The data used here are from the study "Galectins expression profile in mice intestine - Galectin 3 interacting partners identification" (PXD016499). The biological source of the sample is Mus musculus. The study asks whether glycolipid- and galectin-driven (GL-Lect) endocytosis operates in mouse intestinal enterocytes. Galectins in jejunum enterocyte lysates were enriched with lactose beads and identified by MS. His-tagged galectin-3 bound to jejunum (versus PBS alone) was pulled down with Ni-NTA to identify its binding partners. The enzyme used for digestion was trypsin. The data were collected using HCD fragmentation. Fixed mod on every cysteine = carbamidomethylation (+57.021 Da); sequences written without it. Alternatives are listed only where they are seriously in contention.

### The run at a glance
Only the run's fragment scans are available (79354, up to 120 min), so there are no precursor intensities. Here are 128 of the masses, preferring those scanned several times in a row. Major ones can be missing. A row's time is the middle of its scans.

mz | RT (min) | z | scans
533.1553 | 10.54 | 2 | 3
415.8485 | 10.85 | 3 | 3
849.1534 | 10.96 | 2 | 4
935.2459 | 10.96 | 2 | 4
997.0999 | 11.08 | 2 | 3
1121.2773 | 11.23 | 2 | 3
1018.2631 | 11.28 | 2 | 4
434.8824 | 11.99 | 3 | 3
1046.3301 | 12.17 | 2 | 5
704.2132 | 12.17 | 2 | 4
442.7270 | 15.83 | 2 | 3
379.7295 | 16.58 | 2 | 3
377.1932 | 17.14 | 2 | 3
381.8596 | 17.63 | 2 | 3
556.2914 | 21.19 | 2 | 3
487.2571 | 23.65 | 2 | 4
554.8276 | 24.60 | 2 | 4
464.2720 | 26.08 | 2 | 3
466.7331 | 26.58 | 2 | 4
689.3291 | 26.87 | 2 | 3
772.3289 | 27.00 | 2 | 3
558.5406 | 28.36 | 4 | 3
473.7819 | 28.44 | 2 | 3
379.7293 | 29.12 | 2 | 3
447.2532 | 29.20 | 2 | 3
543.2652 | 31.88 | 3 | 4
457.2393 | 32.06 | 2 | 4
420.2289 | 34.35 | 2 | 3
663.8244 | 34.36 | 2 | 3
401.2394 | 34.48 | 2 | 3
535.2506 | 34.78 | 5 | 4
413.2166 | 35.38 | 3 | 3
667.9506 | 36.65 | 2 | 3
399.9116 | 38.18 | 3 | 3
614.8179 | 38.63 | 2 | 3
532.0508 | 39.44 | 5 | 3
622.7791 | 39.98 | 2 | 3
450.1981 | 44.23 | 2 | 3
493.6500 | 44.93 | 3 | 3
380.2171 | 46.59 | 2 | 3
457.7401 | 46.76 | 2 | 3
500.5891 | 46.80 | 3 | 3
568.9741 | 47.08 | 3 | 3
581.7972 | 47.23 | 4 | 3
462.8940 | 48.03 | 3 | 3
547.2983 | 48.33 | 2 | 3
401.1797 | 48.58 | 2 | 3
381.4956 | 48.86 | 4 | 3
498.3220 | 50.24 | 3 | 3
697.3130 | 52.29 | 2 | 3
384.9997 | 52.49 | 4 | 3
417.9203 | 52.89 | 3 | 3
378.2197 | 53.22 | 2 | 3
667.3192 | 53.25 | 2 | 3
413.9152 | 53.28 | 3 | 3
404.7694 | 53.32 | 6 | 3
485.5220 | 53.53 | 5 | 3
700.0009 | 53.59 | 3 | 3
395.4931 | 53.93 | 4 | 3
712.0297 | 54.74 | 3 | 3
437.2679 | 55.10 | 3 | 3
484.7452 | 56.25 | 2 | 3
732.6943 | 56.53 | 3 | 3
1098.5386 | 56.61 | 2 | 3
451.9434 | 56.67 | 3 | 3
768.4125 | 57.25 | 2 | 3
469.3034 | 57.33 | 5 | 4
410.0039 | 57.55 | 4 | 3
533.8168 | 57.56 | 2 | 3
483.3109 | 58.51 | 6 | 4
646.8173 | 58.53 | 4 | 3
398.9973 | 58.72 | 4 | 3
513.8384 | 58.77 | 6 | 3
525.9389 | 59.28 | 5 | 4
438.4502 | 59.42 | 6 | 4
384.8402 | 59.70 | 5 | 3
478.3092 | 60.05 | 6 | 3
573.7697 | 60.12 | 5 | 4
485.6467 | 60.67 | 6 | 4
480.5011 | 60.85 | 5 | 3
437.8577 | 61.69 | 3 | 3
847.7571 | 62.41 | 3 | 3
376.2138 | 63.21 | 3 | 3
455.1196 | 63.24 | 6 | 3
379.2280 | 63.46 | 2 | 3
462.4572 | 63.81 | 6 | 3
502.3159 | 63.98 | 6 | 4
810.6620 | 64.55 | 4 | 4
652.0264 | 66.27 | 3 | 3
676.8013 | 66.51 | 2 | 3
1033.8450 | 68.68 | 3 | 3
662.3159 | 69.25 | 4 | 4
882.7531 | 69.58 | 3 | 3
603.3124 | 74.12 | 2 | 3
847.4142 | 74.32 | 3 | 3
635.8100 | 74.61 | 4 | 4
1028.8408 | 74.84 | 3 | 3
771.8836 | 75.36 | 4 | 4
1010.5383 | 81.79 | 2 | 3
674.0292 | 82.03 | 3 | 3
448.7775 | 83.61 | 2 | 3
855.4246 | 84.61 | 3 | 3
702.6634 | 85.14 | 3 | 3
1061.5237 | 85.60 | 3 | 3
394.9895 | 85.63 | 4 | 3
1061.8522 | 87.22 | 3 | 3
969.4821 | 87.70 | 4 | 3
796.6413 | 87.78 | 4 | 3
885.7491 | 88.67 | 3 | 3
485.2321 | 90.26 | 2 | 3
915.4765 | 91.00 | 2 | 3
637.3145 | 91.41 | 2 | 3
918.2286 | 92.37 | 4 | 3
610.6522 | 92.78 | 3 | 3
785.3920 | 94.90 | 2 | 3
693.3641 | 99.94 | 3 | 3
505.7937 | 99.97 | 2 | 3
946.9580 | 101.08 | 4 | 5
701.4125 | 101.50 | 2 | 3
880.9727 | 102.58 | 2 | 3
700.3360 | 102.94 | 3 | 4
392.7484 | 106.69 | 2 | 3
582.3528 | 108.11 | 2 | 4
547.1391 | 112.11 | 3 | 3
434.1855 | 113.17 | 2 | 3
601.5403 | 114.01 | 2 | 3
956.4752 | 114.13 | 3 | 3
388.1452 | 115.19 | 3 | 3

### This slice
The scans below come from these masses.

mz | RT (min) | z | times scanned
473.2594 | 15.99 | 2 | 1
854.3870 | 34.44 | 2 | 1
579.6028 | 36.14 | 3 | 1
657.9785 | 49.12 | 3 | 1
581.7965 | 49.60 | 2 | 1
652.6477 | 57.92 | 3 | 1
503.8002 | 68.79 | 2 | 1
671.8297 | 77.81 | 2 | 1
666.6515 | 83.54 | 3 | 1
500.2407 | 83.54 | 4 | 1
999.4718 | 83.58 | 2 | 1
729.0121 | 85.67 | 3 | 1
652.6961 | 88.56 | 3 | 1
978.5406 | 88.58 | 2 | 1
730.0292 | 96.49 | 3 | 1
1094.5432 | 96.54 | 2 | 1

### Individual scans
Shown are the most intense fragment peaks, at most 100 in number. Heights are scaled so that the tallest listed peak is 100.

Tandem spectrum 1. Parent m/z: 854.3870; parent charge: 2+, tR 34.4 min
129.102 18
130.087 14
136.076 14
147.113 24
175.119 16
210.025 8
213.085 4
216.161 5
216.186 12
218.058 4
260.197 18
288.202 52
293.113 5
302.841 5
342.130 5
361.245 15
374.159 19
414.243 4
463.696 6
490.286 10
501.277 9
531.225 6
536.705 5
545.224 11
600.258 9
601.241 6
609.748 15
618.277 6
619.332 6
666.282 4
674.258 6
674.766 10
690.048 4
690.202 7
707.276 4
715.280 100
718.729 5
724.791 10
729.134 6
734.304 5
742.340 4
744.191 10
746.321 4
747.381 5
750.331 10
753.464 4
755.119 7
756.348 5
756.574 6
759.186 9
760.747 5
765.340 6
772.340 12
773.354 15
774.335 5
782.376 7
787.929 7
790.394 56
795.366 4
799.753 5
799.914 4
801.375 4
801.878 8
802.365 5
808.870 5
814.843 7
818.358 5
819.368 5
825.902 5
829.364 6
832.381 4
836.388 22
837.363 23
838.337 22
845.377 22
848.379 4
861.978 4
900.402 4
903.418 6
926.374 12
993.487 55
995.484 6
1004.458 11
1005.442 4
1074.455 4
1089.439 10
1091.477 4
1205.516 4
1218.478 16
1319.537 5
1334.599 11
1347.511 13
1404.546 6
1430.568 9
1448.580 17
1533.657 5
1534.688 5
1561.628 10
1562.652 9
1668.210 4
Shortlist:
1. GCRPEDPNYEETIK (confidence 0.99)
Fragment annotation: 715.280 (b6), 993.487 (y8), 147.113 (y1), 845.377 (parent-H2O^2), 374.159 (b3), 129.102 (y1-H2O), 260.197 (y2), 1448.580 (b12), 1218.478 (b10), 609.748 (b10^2), 361.245 (y3), 136.076 (imm. Y), 130.087 (y1-NH3), 1347.511 (b11), 926.374 (b8), 772.340 (b13-H2O^2), 545.224 (b9^2), 1334.599 (y11), 1561.628 (b13), 674.766 (b11^2 13C), 724.791 (b12^2), 1089.439 (b9), 490.286 (y4), 1430.568 (b12-H2O), 600.258 (b5), 619.332 (y5), 674.258 (b11^2), 463.696 (b8^2), 601.241 (b10-NH3^2), 1319.537 (a11), 342.130 (int(PED)), 536.705 (b9-NH3^2), 293.113 (int(YE)), 1533.657 (a13), 213.085 (int(DP)), 218.058 (b2), 1091.477 (y9-NH3)

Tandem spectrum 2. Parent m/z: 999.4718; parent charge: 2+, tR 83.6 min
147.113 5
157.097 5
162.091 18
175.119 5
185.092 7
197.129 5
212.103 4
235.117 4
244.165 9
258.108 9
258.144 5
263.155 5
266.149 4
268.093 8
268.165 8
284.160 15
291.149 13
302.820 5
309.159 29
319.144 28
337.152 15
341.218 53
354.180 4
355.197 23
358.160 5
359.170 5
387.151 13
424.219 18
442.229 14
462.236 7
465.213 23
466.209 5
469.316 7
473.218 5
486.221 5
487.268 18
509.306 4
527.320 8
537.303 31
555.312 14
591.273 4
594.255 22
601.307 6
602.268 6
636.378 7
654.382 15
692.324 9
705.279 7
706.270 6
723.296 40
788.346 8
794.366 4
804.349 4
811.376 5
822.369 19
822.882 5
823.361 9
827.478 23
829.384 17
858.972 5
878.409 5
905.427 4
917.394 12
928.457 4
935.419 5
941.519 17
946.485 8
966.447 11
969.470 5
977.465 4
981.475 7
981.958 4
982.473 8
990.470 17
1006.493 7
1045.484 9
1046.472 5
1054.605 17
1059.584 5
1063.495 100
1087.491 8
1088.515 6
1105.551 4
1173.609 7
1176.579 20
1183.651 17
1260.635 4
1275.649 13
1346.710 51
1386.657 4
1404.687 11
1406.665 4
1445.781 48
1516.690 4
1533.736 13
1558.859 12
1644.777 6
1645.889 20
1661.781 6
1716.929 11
Shortlist:
1. [Acetyl]-FFQEEVIPHHTEWEK (confidence 0.80)
Fragment annotation: 1063.495 (y8), 723.296 (b5), 309.159 (a2), 319.144 (b2-H2O), 465.213 (b3), 594.255 (b4), 1176.579 (y9), 822.369 (b6), 162.091 (a1), 990.470 (parent-H2O^2), 829.384 (y6), 337.152 (b2), 1533.736 (y12), 1275.649 (y10), 387.151 (int(QEE)), 1404.687 (y11), 966.447 (y7), 1045.484 (y8-H2O), 258.108 (int(QE)), 692.324 (y5), 788.346 (int(PHHTEW)), 462.236 (y3), 705.279 (b5-H2O), 1661.781 (y13), 602.268 (int(PHHTE)), 706.270 (b5-NH3), 1644.777 (y13-NH3), 147.113 (y1), 486.221 (int(QEEV)), 811.376 (y6-H2O), 1046.472 (y8-NH3), 822.882 (y13-NH3^2), 258.144 (y2-H2O), 358.160 (int(EEV)), 804.349 (b6-H2O), 591.273 (y4), 794.366 (a6), 1516.690 (y12-NH3), 235.117 (int(PH))

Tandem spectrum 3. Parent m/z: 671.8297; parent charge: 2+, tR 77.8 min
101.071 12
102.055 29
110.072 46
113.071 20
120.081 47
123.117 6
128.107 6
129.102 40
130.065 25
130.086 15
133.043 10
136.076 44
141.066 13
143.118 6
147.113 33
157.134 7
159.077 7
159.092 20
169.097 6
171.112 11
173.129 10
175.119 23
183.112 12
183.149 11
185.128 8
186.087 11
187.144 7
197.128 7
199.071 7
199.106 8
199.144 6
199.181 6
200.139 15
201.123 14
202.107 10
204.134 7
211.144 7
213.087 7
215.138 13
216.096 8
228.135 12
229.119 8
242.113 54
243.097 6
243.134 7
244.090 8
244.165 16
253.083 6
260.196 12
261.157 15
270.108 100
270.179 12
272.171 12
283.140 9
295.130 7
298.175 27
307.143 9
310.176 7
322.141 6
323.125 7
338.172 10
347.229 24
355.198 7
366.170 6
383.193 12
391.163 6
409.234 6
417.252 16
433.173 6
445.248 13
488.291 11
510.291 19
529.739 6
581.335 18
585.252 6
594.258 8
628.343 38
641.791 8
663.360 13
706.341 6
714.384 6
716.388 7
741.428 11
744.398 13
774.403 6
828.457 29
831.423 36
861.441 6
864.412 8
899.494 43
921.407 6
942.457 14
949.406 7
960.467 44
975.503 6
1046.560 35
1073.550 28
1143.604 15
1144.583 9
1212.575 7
Shortlist: unknown

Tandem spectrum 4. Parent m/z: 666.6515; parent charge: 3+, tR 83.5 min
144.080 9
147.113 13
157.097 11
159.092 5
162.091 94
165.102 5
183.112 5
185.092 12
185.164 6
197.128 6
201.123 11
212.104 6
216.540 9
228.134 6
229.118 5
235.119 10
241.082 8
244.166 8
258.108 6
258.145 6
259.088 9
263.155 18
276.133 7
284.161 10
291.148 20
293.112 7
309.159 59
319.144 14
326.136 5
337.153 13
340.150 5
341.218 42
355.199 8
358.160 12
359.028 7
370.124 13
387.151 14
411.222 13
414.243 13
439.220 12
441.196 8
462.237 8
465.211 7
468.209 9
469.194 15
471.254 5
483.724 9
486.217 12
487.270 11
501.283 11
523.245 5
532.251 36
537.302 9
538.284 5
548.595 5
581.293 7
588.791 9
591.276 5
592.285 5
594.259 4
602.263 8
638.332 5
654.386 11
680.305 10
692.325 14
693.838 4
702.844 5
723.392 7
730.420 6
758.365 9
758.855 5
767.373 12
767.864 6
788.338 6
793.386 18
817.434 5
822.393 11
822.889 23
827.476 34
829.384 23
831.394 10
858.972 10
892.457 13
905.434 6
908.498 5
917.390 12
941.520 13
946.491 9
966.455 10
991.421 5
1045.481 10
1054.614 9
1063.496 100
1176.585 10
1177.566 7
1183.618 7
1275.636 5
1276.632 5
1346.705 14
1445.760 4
Shortlist:
1. [Acetyl]-FFQEEVIPHHTEWEK (confidence 0.80)
Fragment annotation: 1063.496 (y8), 162.091 (a1), 309.159 (a2), 532.251 (y8^2), 822.889 (y13-NH3^2), 829.384 (y6), 692.325 (y5), 319.144 (b2-H2O), 387.151 (int(QEE)), 337.153 (b2), 147.113 (y1), 358.160 (int(EEV)), 486.217 (int(QEEV)), 767.373 (y12^2), 201.123 (int(EV-CO)), 822.393 (y13-H2O^2), 966.455 (y7), 1045.481 (y8-H2O), 831.394 (y13^2), 235.119 (int(PH)), 1176.585 (y9), 483.724 (y7^2), 758.365 (y12-H2O^2), 588.791 (y9^2), 462.237 (y3), 465.211 (b3), 276.133 (int(FQ)), 258.108 (int(QE)), 258.145 (y2-H2O), 758.855 (y12-NH3^2), 523.245 (y8-H2O^2), 1276.632 (y10 13C), 638.332 (y10^2), 1275.636 (y10), 340.150 (int(EEV-H2O)), 229.118 (int(EV)), 159.092 (imm. W), 702.844 (y11^2), 591.276 (y4), 594.259 (b4), 693.838 (y11-H2O^2)

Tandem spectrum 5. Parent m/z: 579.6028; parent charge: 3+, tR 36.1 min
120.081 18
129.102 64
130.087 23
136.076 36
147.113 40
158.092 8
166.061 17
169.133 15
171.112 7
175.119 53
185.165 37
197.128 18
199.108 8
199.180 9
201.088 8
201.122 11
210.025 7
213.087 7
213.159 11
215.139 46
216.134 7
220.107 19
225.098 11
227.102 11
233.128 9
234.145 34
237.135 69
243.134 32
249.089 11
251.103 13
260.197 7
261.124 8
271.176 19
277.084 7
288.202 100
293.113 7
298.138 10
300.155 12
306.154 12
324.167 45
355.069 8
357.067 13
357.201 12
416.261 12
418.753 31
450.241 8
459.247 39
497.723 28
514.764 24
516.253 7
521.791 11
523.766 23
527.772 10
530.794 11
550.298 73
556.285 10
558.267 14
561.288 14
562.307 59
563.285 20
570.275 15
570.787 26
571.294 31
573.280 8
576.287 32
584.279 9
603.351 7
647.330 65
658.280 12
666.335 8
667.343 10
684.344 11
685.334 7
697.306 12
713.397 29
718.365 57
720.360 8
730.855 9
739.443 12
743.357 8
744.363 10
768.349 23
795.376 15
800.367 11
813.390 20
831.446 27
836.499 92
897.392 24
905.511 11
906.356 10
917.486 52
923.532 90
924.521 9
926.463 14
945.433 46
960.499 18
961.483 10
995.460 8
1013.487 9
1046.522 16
Shortlist:
1. M[Oxidation]EENEKELAACQLR (confidence 0.99)
Fragment annotation: 288.202 (y2), 647.330 (y5), 718.365 (y6), 175.119 (y1), 324.167 (y5^2), 576.287 (y4), 831.446 (y7), 271.176 (y2-NH3), 960.499 (y8), 795.376 (y13^2), 558.267 (parent-CH4SO^3), 416.261 (y3), 249.089 (a2), 906.356 (b7), 730.855 (y12^2), 158.092 (y1-NH3), 666.335 (y11^2), 277.084 (b2), 213.087 (b2-CH4SO)
Likely interfering peptide: LEGFHTQISK (2+), giving 147.113 (y1), 234.145 (y2), 243.134 (b2), 300.155 (b3), 584.279 (b5), 713.397 (y6), 813.390 (b7), 917.486 (y8), 1046.522 (y9)

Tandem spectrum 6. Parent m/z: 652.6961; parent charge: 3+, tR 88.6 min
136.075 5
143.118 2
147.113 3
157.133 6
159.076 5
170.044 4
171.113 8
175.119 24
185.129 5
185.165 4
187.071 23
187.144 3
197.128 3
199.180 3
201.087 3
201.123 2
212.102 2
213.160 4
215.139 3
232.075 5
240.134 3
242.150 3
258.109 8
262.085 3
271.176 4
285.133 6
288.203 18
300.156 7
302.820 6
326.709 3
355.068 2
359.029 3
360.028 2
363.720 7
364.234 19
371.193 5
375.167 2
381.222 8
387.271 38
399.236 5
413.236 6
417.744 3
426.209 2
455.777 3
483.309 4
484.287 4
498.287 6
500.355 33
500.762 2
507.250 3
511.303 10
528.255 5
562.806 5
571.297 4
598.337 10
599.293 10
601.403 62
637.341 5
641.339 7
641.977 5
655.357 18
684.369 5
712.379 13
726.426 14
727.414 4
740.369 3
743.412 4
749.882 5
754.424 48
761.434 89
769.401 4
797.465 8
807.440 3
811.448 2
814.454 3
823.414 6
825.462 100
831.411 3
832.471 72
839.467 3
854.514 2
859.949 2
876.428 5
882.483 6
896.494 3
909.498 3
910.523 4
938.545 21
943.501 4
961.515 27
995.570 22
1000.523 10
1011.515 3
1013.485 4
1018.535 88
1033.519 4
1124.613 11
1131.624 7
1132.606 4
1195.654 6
Shortlist:
1. LIHFSGVALGEACTIVLR (confidence 0.99)
Fragment annotation: 825.462 (b8), 761.434 (y6), 1018.535 (y9), 832.471 (y7), 601.403 (y5), 754.424 (b7), 387.271 (y3), 500.355 (y4), 961.515 (y8), 175.119 (y1), 187.071 (int(GE)), 995.570 (b10), 938.545 (b9), 364.234 (b3), 655.357 (b6), 288.203 (y2), 726.426 (a7), 1124.613 (b11), 511.303 (b4), 598.337 (b5), 1000.523 (y9-H2O), 258.109 (int(GEA)), 797.465 (a8), 171.113 (int(VA)), 381.222 (y6^2), 1131.624 (y10), 300.156 (int(LGE)), 285.133 (int(HF)), 1195.654 (b12), 157.133 (int(AL-CO)), 882.483 (b17-H2O^2), 498.287 (b10^2), 413.236 (b8^2), 185.129 (int(AL)), 159.076 (int(GE-CO)), 232.075 (int(AC)), 637.341 (b6-H2O), 371.193 (int(ALGE)), 562.806 (b11^2), 483.309 (a4), 213.160 (int(IV)), 943.501 (y8-H2O), 271.176 (y2-NH3), 185.165 (int(IV-CO)), 187.144 (int(TI-CO)), 242.150 (int(ALG)), 814.454 (y7-H2O), 197.128 (int(TI-H2O)), 201.087 (int(EA)), 199.180 (a2), 262.085 (int(CT)), 215.139 (int(TI)), 375.167 (int(CTI)), 143.118 (int(VA-CO)), 500.762 (y9-H2O^2)

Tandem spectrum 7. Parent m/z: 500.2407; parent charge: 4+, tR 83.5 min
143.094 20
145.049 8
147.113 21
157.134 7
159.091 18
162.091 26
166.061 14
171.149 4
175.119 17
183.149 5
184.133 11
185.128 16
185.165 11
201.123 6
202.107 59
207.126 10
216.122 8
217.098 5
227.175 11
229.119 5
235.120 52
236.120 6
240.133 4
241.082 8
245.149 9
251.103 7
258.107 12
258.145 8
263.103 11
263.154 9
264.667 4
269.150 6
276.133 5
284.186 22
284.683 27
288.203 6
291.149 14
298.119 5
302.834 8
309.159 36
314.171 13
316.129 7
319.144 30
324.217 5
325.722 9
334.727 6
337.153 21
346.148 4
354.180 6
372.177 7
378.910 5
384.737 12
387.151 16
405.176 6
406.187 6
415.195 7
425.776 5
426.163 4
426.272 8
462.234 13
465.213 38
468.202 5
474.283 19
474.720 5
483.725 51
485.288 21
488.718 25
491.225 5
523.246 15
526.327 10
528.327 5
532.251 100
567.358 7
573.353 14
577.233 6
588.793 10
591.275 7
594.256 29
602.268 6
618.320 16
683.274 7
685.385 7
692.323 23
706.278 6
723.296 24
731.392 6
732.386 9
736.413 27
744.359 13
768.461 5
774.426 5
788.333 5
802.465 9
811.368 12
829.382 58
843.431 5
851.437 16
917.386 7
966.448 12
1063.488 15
Shortlist:
1. [Acetyl]-FFQEEVIPHHTEWEK (confidence 0.85)
Fragment annotation: 532.251 (y8^2), 829.382 (y6), 235.120 (int(PH)), 483.725 (y7^2), 465.213 (b3), 309.159 (a2), 319.144 (b2-H2O), 594.256 (b4), 162.091 (a1), 723.296 (b5), 692.323 (y5), 337.153 (b2), 147.113 (y1), 159.091 (imm. W), 387.151 (int(QEE)), 1063.488 (y8), 523.246 (y8-H2O^2), 462.234 (y3), 258.107 (int(QE)), 966.448 (y7), 811.368 (y6-H2O), 588.793 (y9^2), 207.126 (int(PH-CO)), 258.145 (y2-H2O), 316.129 (int(EW)), 372.177 (int(PHH)), 415.195 (y6^2), 591.275 (y4), 405.176 (int(FQE)), 406.187 (y6-H2O^2), 201.123 (int(EV-CO)), 577.233 (b4-NH3), 706.278 (b5-NH3), 602.268 (int(PHHTE)), 474.720 (y7-H2O^2), 276.133 (int(FQ)), 229.119 (int(EV)), 298.119 (int(EW-H2O))

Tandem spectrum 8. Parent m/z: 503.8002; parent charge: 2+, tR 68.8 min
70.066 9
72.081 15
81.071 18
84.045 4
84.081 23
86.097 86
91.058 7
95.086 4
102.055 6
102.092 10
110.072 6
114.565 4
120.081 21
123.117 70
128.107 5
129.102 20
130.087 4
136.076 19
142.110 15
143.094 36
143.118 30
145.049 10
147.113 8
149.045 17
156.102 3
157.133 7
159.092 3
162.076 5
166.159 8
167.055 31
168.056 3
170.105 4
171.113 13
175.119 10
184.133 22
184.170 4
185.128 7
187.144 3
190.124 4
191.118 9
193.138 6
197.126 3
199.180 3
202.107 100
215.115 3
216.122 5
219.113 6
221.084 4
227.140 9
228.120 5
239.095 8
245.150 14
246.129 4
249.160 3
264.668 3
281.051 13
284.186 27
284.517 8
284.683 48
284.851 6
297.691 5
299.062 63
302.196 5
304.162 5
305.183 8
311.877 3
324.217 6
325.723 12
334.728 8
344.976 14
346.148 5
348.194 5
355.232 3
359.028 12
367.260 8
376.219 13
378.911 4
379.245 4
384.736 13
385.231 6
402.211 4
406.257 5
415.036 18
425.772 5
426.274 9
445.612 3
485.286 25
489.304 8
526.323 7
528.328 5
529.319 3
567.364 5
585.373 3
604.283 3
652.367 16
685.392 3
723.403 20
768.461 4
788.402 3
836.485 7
Shortlist:
1. GLIAYIAGTK (confidence 0.95)
Fragment annotation: 86.097 (imm. L/I), 143.118 (a2), 84.081 (imm. K-NH3), 723.403 (y7), 129.102 (y1-H2O), 136.076 (imm. Y), 652.367 (y6), 171.113 (b2), 376.219 (y4), 147.113 (y1), 489.304 (y5), 305.183 (y3), 836.485 (y8), 130.087 (y1-NH3), 355.232 (b4)

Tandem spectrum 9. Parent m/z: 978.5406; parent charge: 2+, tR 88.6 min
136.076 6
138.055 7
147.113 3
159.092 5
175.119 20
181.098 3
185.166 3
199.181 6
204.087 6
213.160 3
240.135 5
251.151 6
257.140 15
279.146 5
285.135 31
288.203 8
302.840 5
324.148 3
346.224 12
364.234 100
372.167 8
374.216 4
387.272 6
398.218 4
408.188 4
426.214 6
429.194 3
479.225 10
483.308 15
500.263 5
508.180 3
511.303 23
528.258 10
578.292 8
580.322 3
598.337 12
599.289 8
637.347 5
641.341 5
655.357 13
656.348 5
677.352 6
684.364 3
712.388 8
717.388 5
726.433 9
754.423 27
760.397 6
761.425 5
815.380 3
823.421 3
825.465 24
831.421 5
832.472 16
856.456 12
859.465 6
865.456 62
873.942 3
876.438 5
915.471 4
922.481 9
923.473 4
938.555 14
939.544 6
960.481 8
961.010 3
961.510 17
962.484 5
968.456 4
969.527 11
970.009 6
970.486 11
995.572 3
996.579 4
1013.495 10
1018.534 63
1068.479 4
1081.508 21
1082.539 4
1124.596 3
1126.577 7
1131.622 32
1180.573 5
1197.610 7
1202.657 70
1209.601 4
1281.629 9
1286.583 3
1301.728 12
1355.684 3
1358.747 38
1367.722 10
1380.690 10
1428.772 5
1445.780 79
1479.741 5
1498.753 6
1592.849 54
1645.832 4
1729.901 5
The same neutral mass as scan 6, in a different charge state and at about the same time. The peaks in common include scan 6's b10, y1, y2, y3, y7, y8, y9 and y10.
Shortlist:
1. LIHFSGVALGEACTIVLR (confidence 0.99)
Fragment annotation: 364.234 (b3), 1445.780 (y14), 1202.657 (y11), 1018.534 (y9), 865.456 (y16^2), 1592.849 (y15), 1358.747 (y13), 1131.622 (y10), 285.135 (int(HF)), 754.423 (b7), 825.465 (b8), 511.303 (b4), 175.119 (y1), 961.510 (y8), 832.472 (y7), 483.308 (a4), 257.140 (int(HF-CO)), 938.555 (b9), 655.357 (b6), 856.456 (y16-H2O^2), 1301.728 (y12), 346.224 (b3-H2O), 598.337 (b5), 969.527 (parent-H2O^2), 726.433 (a7), 372.167 (int(HFS)), 288.203 (y2), 387.272 (y3), 251.151 (int(IH)), 199.181 (a2), 637.347 (b6-H2O), 1729.901 (y16), 996.579 (b10 13C), 398.218 (int(IHF)), 995.572 (b10), 580.322 (b5-H2O), 213.160 (int(IV)), 1355.684 (b13), 185.166 (int(IV-CO))

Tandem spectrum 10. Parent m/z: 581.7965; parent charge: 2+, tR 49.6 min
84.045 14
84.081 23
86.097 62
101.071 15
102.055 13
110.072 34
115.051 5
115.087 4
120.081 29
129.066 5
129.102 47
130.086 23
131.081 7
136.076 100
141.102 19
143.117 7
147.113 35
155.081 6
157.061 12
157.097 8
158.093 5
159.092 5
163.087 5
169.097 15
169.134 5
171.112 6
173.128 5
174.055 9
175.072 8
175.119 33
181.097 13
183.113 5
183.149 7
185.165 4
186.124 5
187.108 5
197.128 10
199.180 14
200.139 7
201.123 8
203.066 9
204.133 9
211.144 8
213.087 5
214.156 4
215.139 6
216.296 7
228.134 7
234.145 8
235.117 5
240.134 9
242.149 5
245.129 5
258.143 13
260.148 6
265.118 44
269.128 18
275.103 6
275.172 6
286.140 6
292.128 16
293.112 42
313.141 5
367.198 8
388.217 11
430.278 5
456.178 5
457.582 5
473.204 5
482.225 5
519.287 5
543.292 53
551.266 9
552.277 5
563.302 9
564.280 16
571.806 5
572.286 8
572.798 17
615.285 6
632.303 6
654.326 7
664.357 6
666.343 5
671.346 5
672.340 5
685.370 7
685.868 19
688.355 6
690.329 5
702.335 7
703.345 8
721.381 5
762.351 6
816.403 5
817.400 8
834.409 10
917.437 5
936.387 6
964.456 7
Shortlist:
1. [Acetyl]-RFEEELAAR (confidence 0.45)
Fragment annotation: 86.097 (imm. L/I), 175.119 (y1), 120.081 (imm. F), 572.798 (parent-H2O^2), 84.045 (imm. E-H2O), 102.055 (imm. E), 817.400 (y7), 964.456 (y8), 688.355 (y6), 158.093 (y1-NH3), 917.437 (b7), 671.346 (y6-NH3), 430.278 (y4)

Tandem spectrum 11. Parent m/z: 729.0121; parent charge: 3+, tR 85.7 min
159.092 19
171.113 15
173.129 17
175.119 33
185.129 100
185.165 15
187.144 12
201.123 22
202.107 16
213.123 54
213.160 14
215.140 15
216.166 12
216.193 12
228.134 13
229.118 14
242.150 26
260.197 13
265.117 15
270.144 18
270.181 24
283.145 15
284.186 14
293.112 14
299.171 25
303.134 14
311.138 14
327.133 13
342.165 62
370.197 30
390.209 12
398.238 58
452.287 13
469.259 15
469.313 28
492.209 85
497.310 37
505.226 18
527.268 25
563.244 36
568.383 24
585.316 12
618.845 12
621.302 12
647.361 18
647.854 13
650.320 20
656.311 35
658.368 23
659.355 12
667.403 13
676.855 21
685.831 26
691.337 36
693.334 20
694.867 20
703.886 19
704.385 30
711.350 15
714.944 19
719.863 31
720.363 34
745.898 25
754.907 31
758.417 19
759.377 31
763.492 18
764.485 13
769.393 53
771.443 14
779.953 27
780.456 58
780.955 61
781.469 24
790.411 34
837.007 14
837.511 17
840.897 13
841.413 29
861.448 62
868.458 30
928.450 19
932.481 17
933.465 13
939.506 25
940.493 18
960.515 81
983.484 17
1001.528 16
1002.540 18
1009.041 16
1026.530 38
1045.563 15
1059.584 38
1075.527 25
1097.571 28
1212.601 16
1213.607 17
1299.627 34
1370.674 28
Shortlist:
1. [Acetyl]-AVEYYFASDASAVIEHTNR (confidence 0.85)
Fragment annotation: 185.129 (a2), 342.165 (b3), 213.123 (b2), 769.393 (y6), 1026.530 (y9), 656.311 (y5), 1299.627 (y12), 175.119 (y1), 759.377 (y14^2), 868.458 (y7), 1370.674 (y13), 1097.571 (y10), 685.831 (y13^2), 939.506 (y8), 527.268 (y4), 650.320 (y12^2), 505.226 (b4), 1213.607 (y11 13C), 1212.601 (y11), 840.897 (y15^2), 390.209 (y3)

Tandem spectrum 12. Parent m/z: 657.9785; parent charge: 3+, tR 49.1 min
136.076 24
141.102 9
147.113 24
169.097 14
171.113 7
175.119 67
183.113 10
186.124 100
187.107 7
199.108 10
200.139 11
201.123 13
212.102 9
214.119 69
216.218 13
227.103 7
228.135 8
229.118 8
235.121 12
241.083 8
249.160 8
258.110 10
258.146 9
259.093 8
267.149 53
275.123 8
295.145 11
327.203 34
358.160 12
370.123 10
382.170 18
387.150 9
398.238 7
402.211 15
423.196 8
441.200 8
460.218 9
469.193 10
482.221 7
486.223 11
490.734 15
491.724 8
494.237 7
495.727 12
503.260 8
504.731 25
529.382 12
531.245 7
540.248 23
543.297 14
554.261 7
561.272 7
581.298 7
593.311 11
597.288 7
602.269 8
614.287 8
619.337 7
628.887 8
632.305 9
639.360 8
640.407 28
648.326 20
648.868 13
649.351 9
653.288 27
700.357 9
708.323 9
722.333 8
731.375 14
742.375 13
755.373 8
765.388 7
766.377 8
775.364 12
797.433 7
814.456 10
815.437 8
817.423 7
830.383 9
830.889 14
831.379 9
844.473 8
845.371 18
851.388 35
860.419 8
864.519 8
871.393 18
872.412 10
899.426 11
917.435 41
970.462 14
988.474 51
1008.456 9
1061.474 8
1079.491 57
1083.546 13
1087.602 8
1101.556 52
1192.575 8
Shortlist:
1. FFQEEVIPHHTEW[Oxidation]EK (confidence 0.75)
Fragment annotation: 1079.491 (y8), 267.149 (a2), 147.113 (y1), 540.248 (y8^2), 845.371 (y6), 830.889 (y13-NH3^2), 775.364 (y12^2), 295.145 (b2), 460.218 (y3-H2O), 708.323 (y5), 830.383 (y13-H2O^2), 258.146 (y2-H2O), 766.377 (y12-H2O^2), 1192.575 (y9), 423.196 (b3), 1061.474 (y8-H2O), 491.724 (y7^2), 531.245 (y8-H2O^2)

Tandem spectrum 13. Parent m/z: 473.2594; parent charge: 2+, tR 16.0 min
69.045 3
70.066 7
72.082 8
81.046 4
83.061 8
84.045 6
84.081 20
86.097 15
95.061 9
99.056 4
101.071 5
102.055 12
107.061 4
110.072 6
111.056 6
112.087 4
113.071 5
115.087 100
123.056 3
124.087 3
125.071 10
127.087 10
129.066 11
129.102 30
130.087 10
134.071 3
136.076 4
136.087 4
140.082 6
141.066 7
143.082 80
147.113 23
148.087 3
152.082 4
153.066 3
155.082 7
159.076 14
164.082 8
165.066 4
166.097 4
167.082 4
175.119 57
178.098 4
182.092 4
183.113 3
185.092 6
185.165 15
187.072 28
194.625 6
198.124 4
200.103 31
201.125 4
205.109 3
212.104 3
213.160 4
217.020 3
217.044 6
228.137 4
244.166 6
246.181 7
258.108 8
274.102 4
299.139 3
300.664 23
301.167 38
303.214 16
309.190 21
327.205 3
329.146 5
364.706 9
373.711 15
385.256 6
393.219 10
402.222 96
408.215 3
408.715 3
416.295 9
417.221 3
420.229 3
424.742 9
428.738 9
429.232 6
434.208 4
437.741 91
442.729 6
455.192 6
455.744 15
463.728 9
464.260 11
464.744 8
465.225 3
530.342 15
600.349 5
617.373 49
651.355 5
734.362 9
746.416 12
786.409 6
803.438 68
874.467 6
Shortlist:
1. AAGESNLKR (confidence 0.99)
Fragment annotation: 115.087 (a2), 402.222 (y7^2), 437.741 (y8^2), 143.082 (b2), 803.438 (y7), 175.119 (y1), 617.373 (y5), 200.103 (b3), 187.072 (int(GE)), 309.190 (y5^2), 84.081 (imm. K-NH3), 303.214 (y2), 86.097 (imm. L/I), 530.342 (y4), 373.711 (y6^2), 159.076 (int(GE-CO)), 102.055 (imm. E), 746.416 (y6), 129.066 (int(AG)), 125.071 (b2-H2O), 393.219 (y7-H2O^2), 364.706 (y6-H2O^2), 428.738 (y8-H2O^2), 416.295 (y3), 258.108 (int(AGE)), 464.744 (parent-NH3^2), 84.045 (imm. E-H2O), 786.409 (y7-NH3), 429.232 (y8-NH3^2), 874.467 (y8), 101.071 (int(AG-CO)), 600.349 (y5-NH3), 329.146 (b4), 228.137 (int(NL)), 182.092 (b3-H2O), 112.087 (imm. R-NH3), 274.102 (int(GES))

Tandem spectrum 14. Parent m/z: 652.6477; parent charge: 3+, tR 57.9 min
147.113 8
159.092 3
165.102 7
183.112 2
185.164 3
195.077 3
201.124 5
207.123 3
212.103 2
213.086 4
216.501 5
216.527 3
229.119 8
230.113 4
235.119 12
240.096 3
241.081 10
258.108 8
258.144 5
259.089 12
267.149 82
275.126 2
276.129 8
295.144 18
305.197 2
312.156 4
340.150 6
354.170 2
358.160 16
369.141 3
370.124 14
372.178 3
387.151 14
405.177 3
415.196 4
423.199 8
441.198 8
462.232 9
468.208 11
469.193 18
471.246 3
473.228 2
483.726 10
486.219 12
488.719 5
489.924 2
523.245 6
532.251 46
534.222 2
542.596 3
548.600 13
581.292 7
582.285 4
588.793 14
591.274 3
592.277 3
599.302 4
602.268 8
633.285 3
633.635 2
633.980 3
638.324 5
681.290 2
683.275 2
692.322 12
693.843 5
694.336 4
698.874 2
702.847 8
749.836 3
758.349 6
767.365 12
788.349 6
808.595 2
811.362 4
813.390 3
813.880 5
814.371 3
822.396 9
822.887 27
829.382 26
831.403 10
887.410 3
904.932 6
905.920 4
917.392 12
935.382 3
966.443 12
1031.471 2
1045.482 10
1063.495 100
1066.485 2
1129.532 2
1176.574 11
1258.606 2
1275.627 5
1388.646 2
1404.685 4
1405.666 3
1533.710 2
Against scan 7, this peptide measures about 42.01 Da lighter. Recurring here: scan 7's y5, y6, y6^2, y7, y7^2, y8, y8^2 and y9^2. Shifted by that mass: that scan's b2 to 295.144, b3 to 423.199, b5 to 681.290.
Shortlist:
1. FFQEEVIPHHTEWEK (confidence 0.99)
Fragment annotation: 1063.495 (y8), 267.149 (a2), 532.251 (y8^2), 822.887 (y13-NH3^2), 829.382 (y6), 295.144 (b2), 358.160 (int(EEV)), 387.151 (int(QEE)), 588.793 (y9^2), 692.322 (y5), 966.443 (y7), 767.365 (y12^2), 486.219 (int(QEEV)), 235.119 (int(PH)), 1176.574 (y9), 1045.482 (y8-H2O), 483.726 (y7^2), 831.403 (y13^2), 822.396 (y13-H2O^2), 462.232 (y3), 229.119 (int(EV)), 147.113 (y1), 602.268 (int(PHHTE)), 258.108 (int(QE)), 423.199 (b3), 702.847 (y11^2), 788.349 (int(PHHTEW)), 904.932 (y14^2), 523.245 (y8-H2O^2), 340.150 (int(EEV-H2O)), 1275.627 (y10), 201.124 (int(EV-CO)), 693.843 (y11-H2O^2), 638.324 (y10^2), 258.144 (y2-H2O), 694.336 (y11-NH3^2), 230.113 (int(QE-CO)), 415.196 (y6^2), 811.362 (y6-H2O), 1404.685 (y11), 240.096 (int(QE-H2O)), 372.178 (int(PHH)), 159.092 (imm. W), 405.177 (int(FQE)), 369.141 (int(QEE-H2O)), 471.246 (int(EEVI)), 591.274 (y4), 207.123 (int(PH-CO)), 534.222 (int(FQEE)), 1533.710 (y12), 681.290 (b5), 1258.606 (y10-NH3), 275.126 (int(HH)), 473.228 (int(PHHT))

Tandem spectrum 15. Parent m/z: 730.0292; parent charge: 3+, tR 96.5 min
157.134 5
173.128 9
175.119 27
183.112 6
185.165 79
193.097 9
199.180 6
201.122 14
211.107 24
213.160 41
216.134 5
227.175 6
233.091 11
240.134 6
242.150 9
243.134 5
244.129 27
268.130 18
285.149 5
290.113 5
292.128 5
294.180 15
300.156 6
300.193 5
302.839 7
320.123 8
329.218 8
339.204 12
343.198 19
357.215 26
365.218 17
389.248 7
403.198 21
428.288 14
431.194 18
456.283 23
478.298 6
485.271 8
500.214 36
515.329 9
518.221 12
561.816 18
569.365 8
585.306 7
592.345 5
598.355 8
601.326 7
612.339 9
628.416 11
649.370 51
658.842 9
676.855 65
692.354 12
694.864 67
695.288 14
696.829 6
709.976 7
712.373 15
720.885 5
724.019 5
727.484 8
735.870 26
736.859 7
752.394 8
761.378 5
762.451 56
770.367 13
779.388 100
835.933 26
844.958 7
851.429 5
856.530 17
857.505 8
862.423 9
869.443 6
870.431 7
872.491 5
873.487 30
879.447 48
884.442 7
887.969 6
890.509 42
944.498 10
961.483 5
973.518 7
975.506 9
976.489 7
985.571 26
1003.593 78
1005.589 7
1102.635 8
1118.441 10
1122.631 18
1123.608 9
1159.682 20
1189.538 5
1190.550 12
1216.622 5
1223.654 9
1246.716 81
Shortlist:
1. IN[Ammonia-loss]GYSISSCTHEEVINLIR (confidence 0.75)
Fragment annotation: 779.388 (y13^2), 879.447 (y15^2), 500.214 (b5-H2O), 175.119 (y1), 985.571 (y8), 835.933 (y14^2), 735.870 (y12^2), 211.107 (b2), 403.198 (a4), 268.130 (b3), 431.194 (b4), 561.816 (y9^2), 1122.631 (y9), 856.530 (y7), 518.221 (b5), 692.354 (y11^2), 628.416 (y5), 193.097 (b2-H2O), 612.339 (y10^2), 515.329 (y4), 727.484 (y6), 870.431 (y15-H2O^2), 183.112 (a2), 240.134 (a3), 724.019 (parent-H2O^3)

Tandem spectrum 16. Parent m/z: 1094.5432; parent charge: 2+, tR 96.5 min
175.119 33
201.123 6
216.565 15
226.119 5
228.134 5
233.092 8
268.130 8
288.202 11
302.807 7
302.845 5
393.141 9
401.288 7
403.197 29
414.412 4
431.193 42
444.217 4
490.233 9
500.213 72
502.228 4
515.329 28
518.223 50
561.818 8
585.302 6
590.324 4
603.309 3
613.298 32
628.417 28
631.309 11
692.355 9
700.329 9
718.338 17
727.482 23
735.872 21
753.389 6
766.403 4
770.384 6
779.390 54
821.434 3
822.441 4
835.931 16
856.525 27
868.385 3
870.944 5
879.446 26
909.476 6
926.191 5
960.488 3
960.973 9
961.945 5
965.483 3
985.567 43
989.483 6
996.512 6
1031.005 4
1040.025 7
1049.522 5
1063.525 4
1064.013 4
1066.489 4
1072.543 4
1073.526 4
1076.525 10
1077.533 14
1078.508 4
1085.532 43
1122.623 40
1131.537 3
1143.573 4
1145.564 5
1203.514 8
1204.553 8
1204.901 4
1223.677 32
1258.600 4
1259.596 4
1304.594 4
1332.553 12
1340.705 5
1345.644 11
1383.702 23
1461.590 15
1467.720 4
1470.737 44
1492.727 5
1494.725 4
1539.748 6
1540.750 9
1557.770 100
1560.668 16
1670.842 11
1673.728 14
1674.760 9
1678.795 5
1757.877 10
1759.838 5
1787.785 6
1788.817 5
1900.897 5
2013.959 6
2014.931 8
Shortlist:
1. IN[Ammonia-loss]GYSISSCTHEEVINLIR (confidence 0.70)
Fragment annotation: 1557.770 (y13), 500.213 (b5-H2O), 779.390 (y13^2), 518.223 (b5), 1470.737 (y12), 985.567 (y8), 1085.532 (parent-H2O^2), 431.193 (b4), 1122.623 (y9), 175.119 (y1), 613.298 (b6-H2O), 1223.677 (y10), 403.197 (a4), 628.417 (y5), 515.329 (y4), 856.525 (y7), 879.446 (y15^2), 1383.702 (y11), 727.482 (y6), 735.872 (y12^2), 718.338 (b7), 835.931 (y14^2), 1560.668 (b14), 1461.590 (b13), 1673.728 (b15), 1332.553 (b12), 288.202 (y2), 631.309 (b6), 1670.842 (y14), 1757.877 (y15), 700.329 (b7-H2O), 960.973 (y16^2), 490.233 (a5), 692.355 (y11^2), 1540.750 (y13-NH3), 1203.514 (b11), 268.130 (b3), 561.818 (y9^2), 401.288 (y3), 2013.959 (b18), 770.384 (y13-H2O^2), 201.123 (int(SI)), 989.483 (y17^2), 1539.748 (y13-H2O), 1787.785 (b16), 870.944 (y15-NH3^2), 1900.897 (b17), 228.134 (int(IN))

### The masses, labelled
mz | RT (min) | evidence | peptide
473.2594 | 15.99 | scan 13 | AAGESNLKR
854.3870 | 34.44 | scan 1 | GCRPEDPNYEETIK
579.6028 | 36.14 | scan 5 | M[Oxidation]EENEKELAACQLR
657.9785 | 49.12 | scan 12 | FFQEEVIPHHTEW[Oxidation]EK (uncertain)
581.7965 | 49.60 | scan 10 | [Acetyl]-RFEEELAAR (only a guess)
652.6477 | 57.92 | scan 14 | FFQEEVIPHHTEWEK
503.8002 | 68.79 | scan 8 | GLIAYIAGTK
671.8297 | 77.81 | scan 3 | unassigned
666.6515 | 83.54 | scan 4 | [Acetyl]-FFQEEVIPHHTEWEK (uncertain)
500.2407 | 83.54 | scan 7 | [Acetyl]-FFQEEVIPHHTEWEK
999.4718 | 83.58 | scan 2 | [Acetyl]-FFQEEVIPHHTEWEK (uncertain)
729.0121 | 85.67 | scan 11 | [Acetyl]-AVEYYFASDASAVIEHTNR
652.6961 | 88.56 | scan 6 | LIHFSGVALGEACTIVLR
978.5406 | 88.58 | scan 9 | LIHFSGVALGEACTIVLR
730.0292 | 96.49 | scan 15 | IN[Ammonia-loss]GYSISSCTHEEVINLIR (uncertain)
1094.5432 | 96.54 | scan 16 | IN[Ammonia-loss]GYSISSCTHEEVINLIR (uncertain)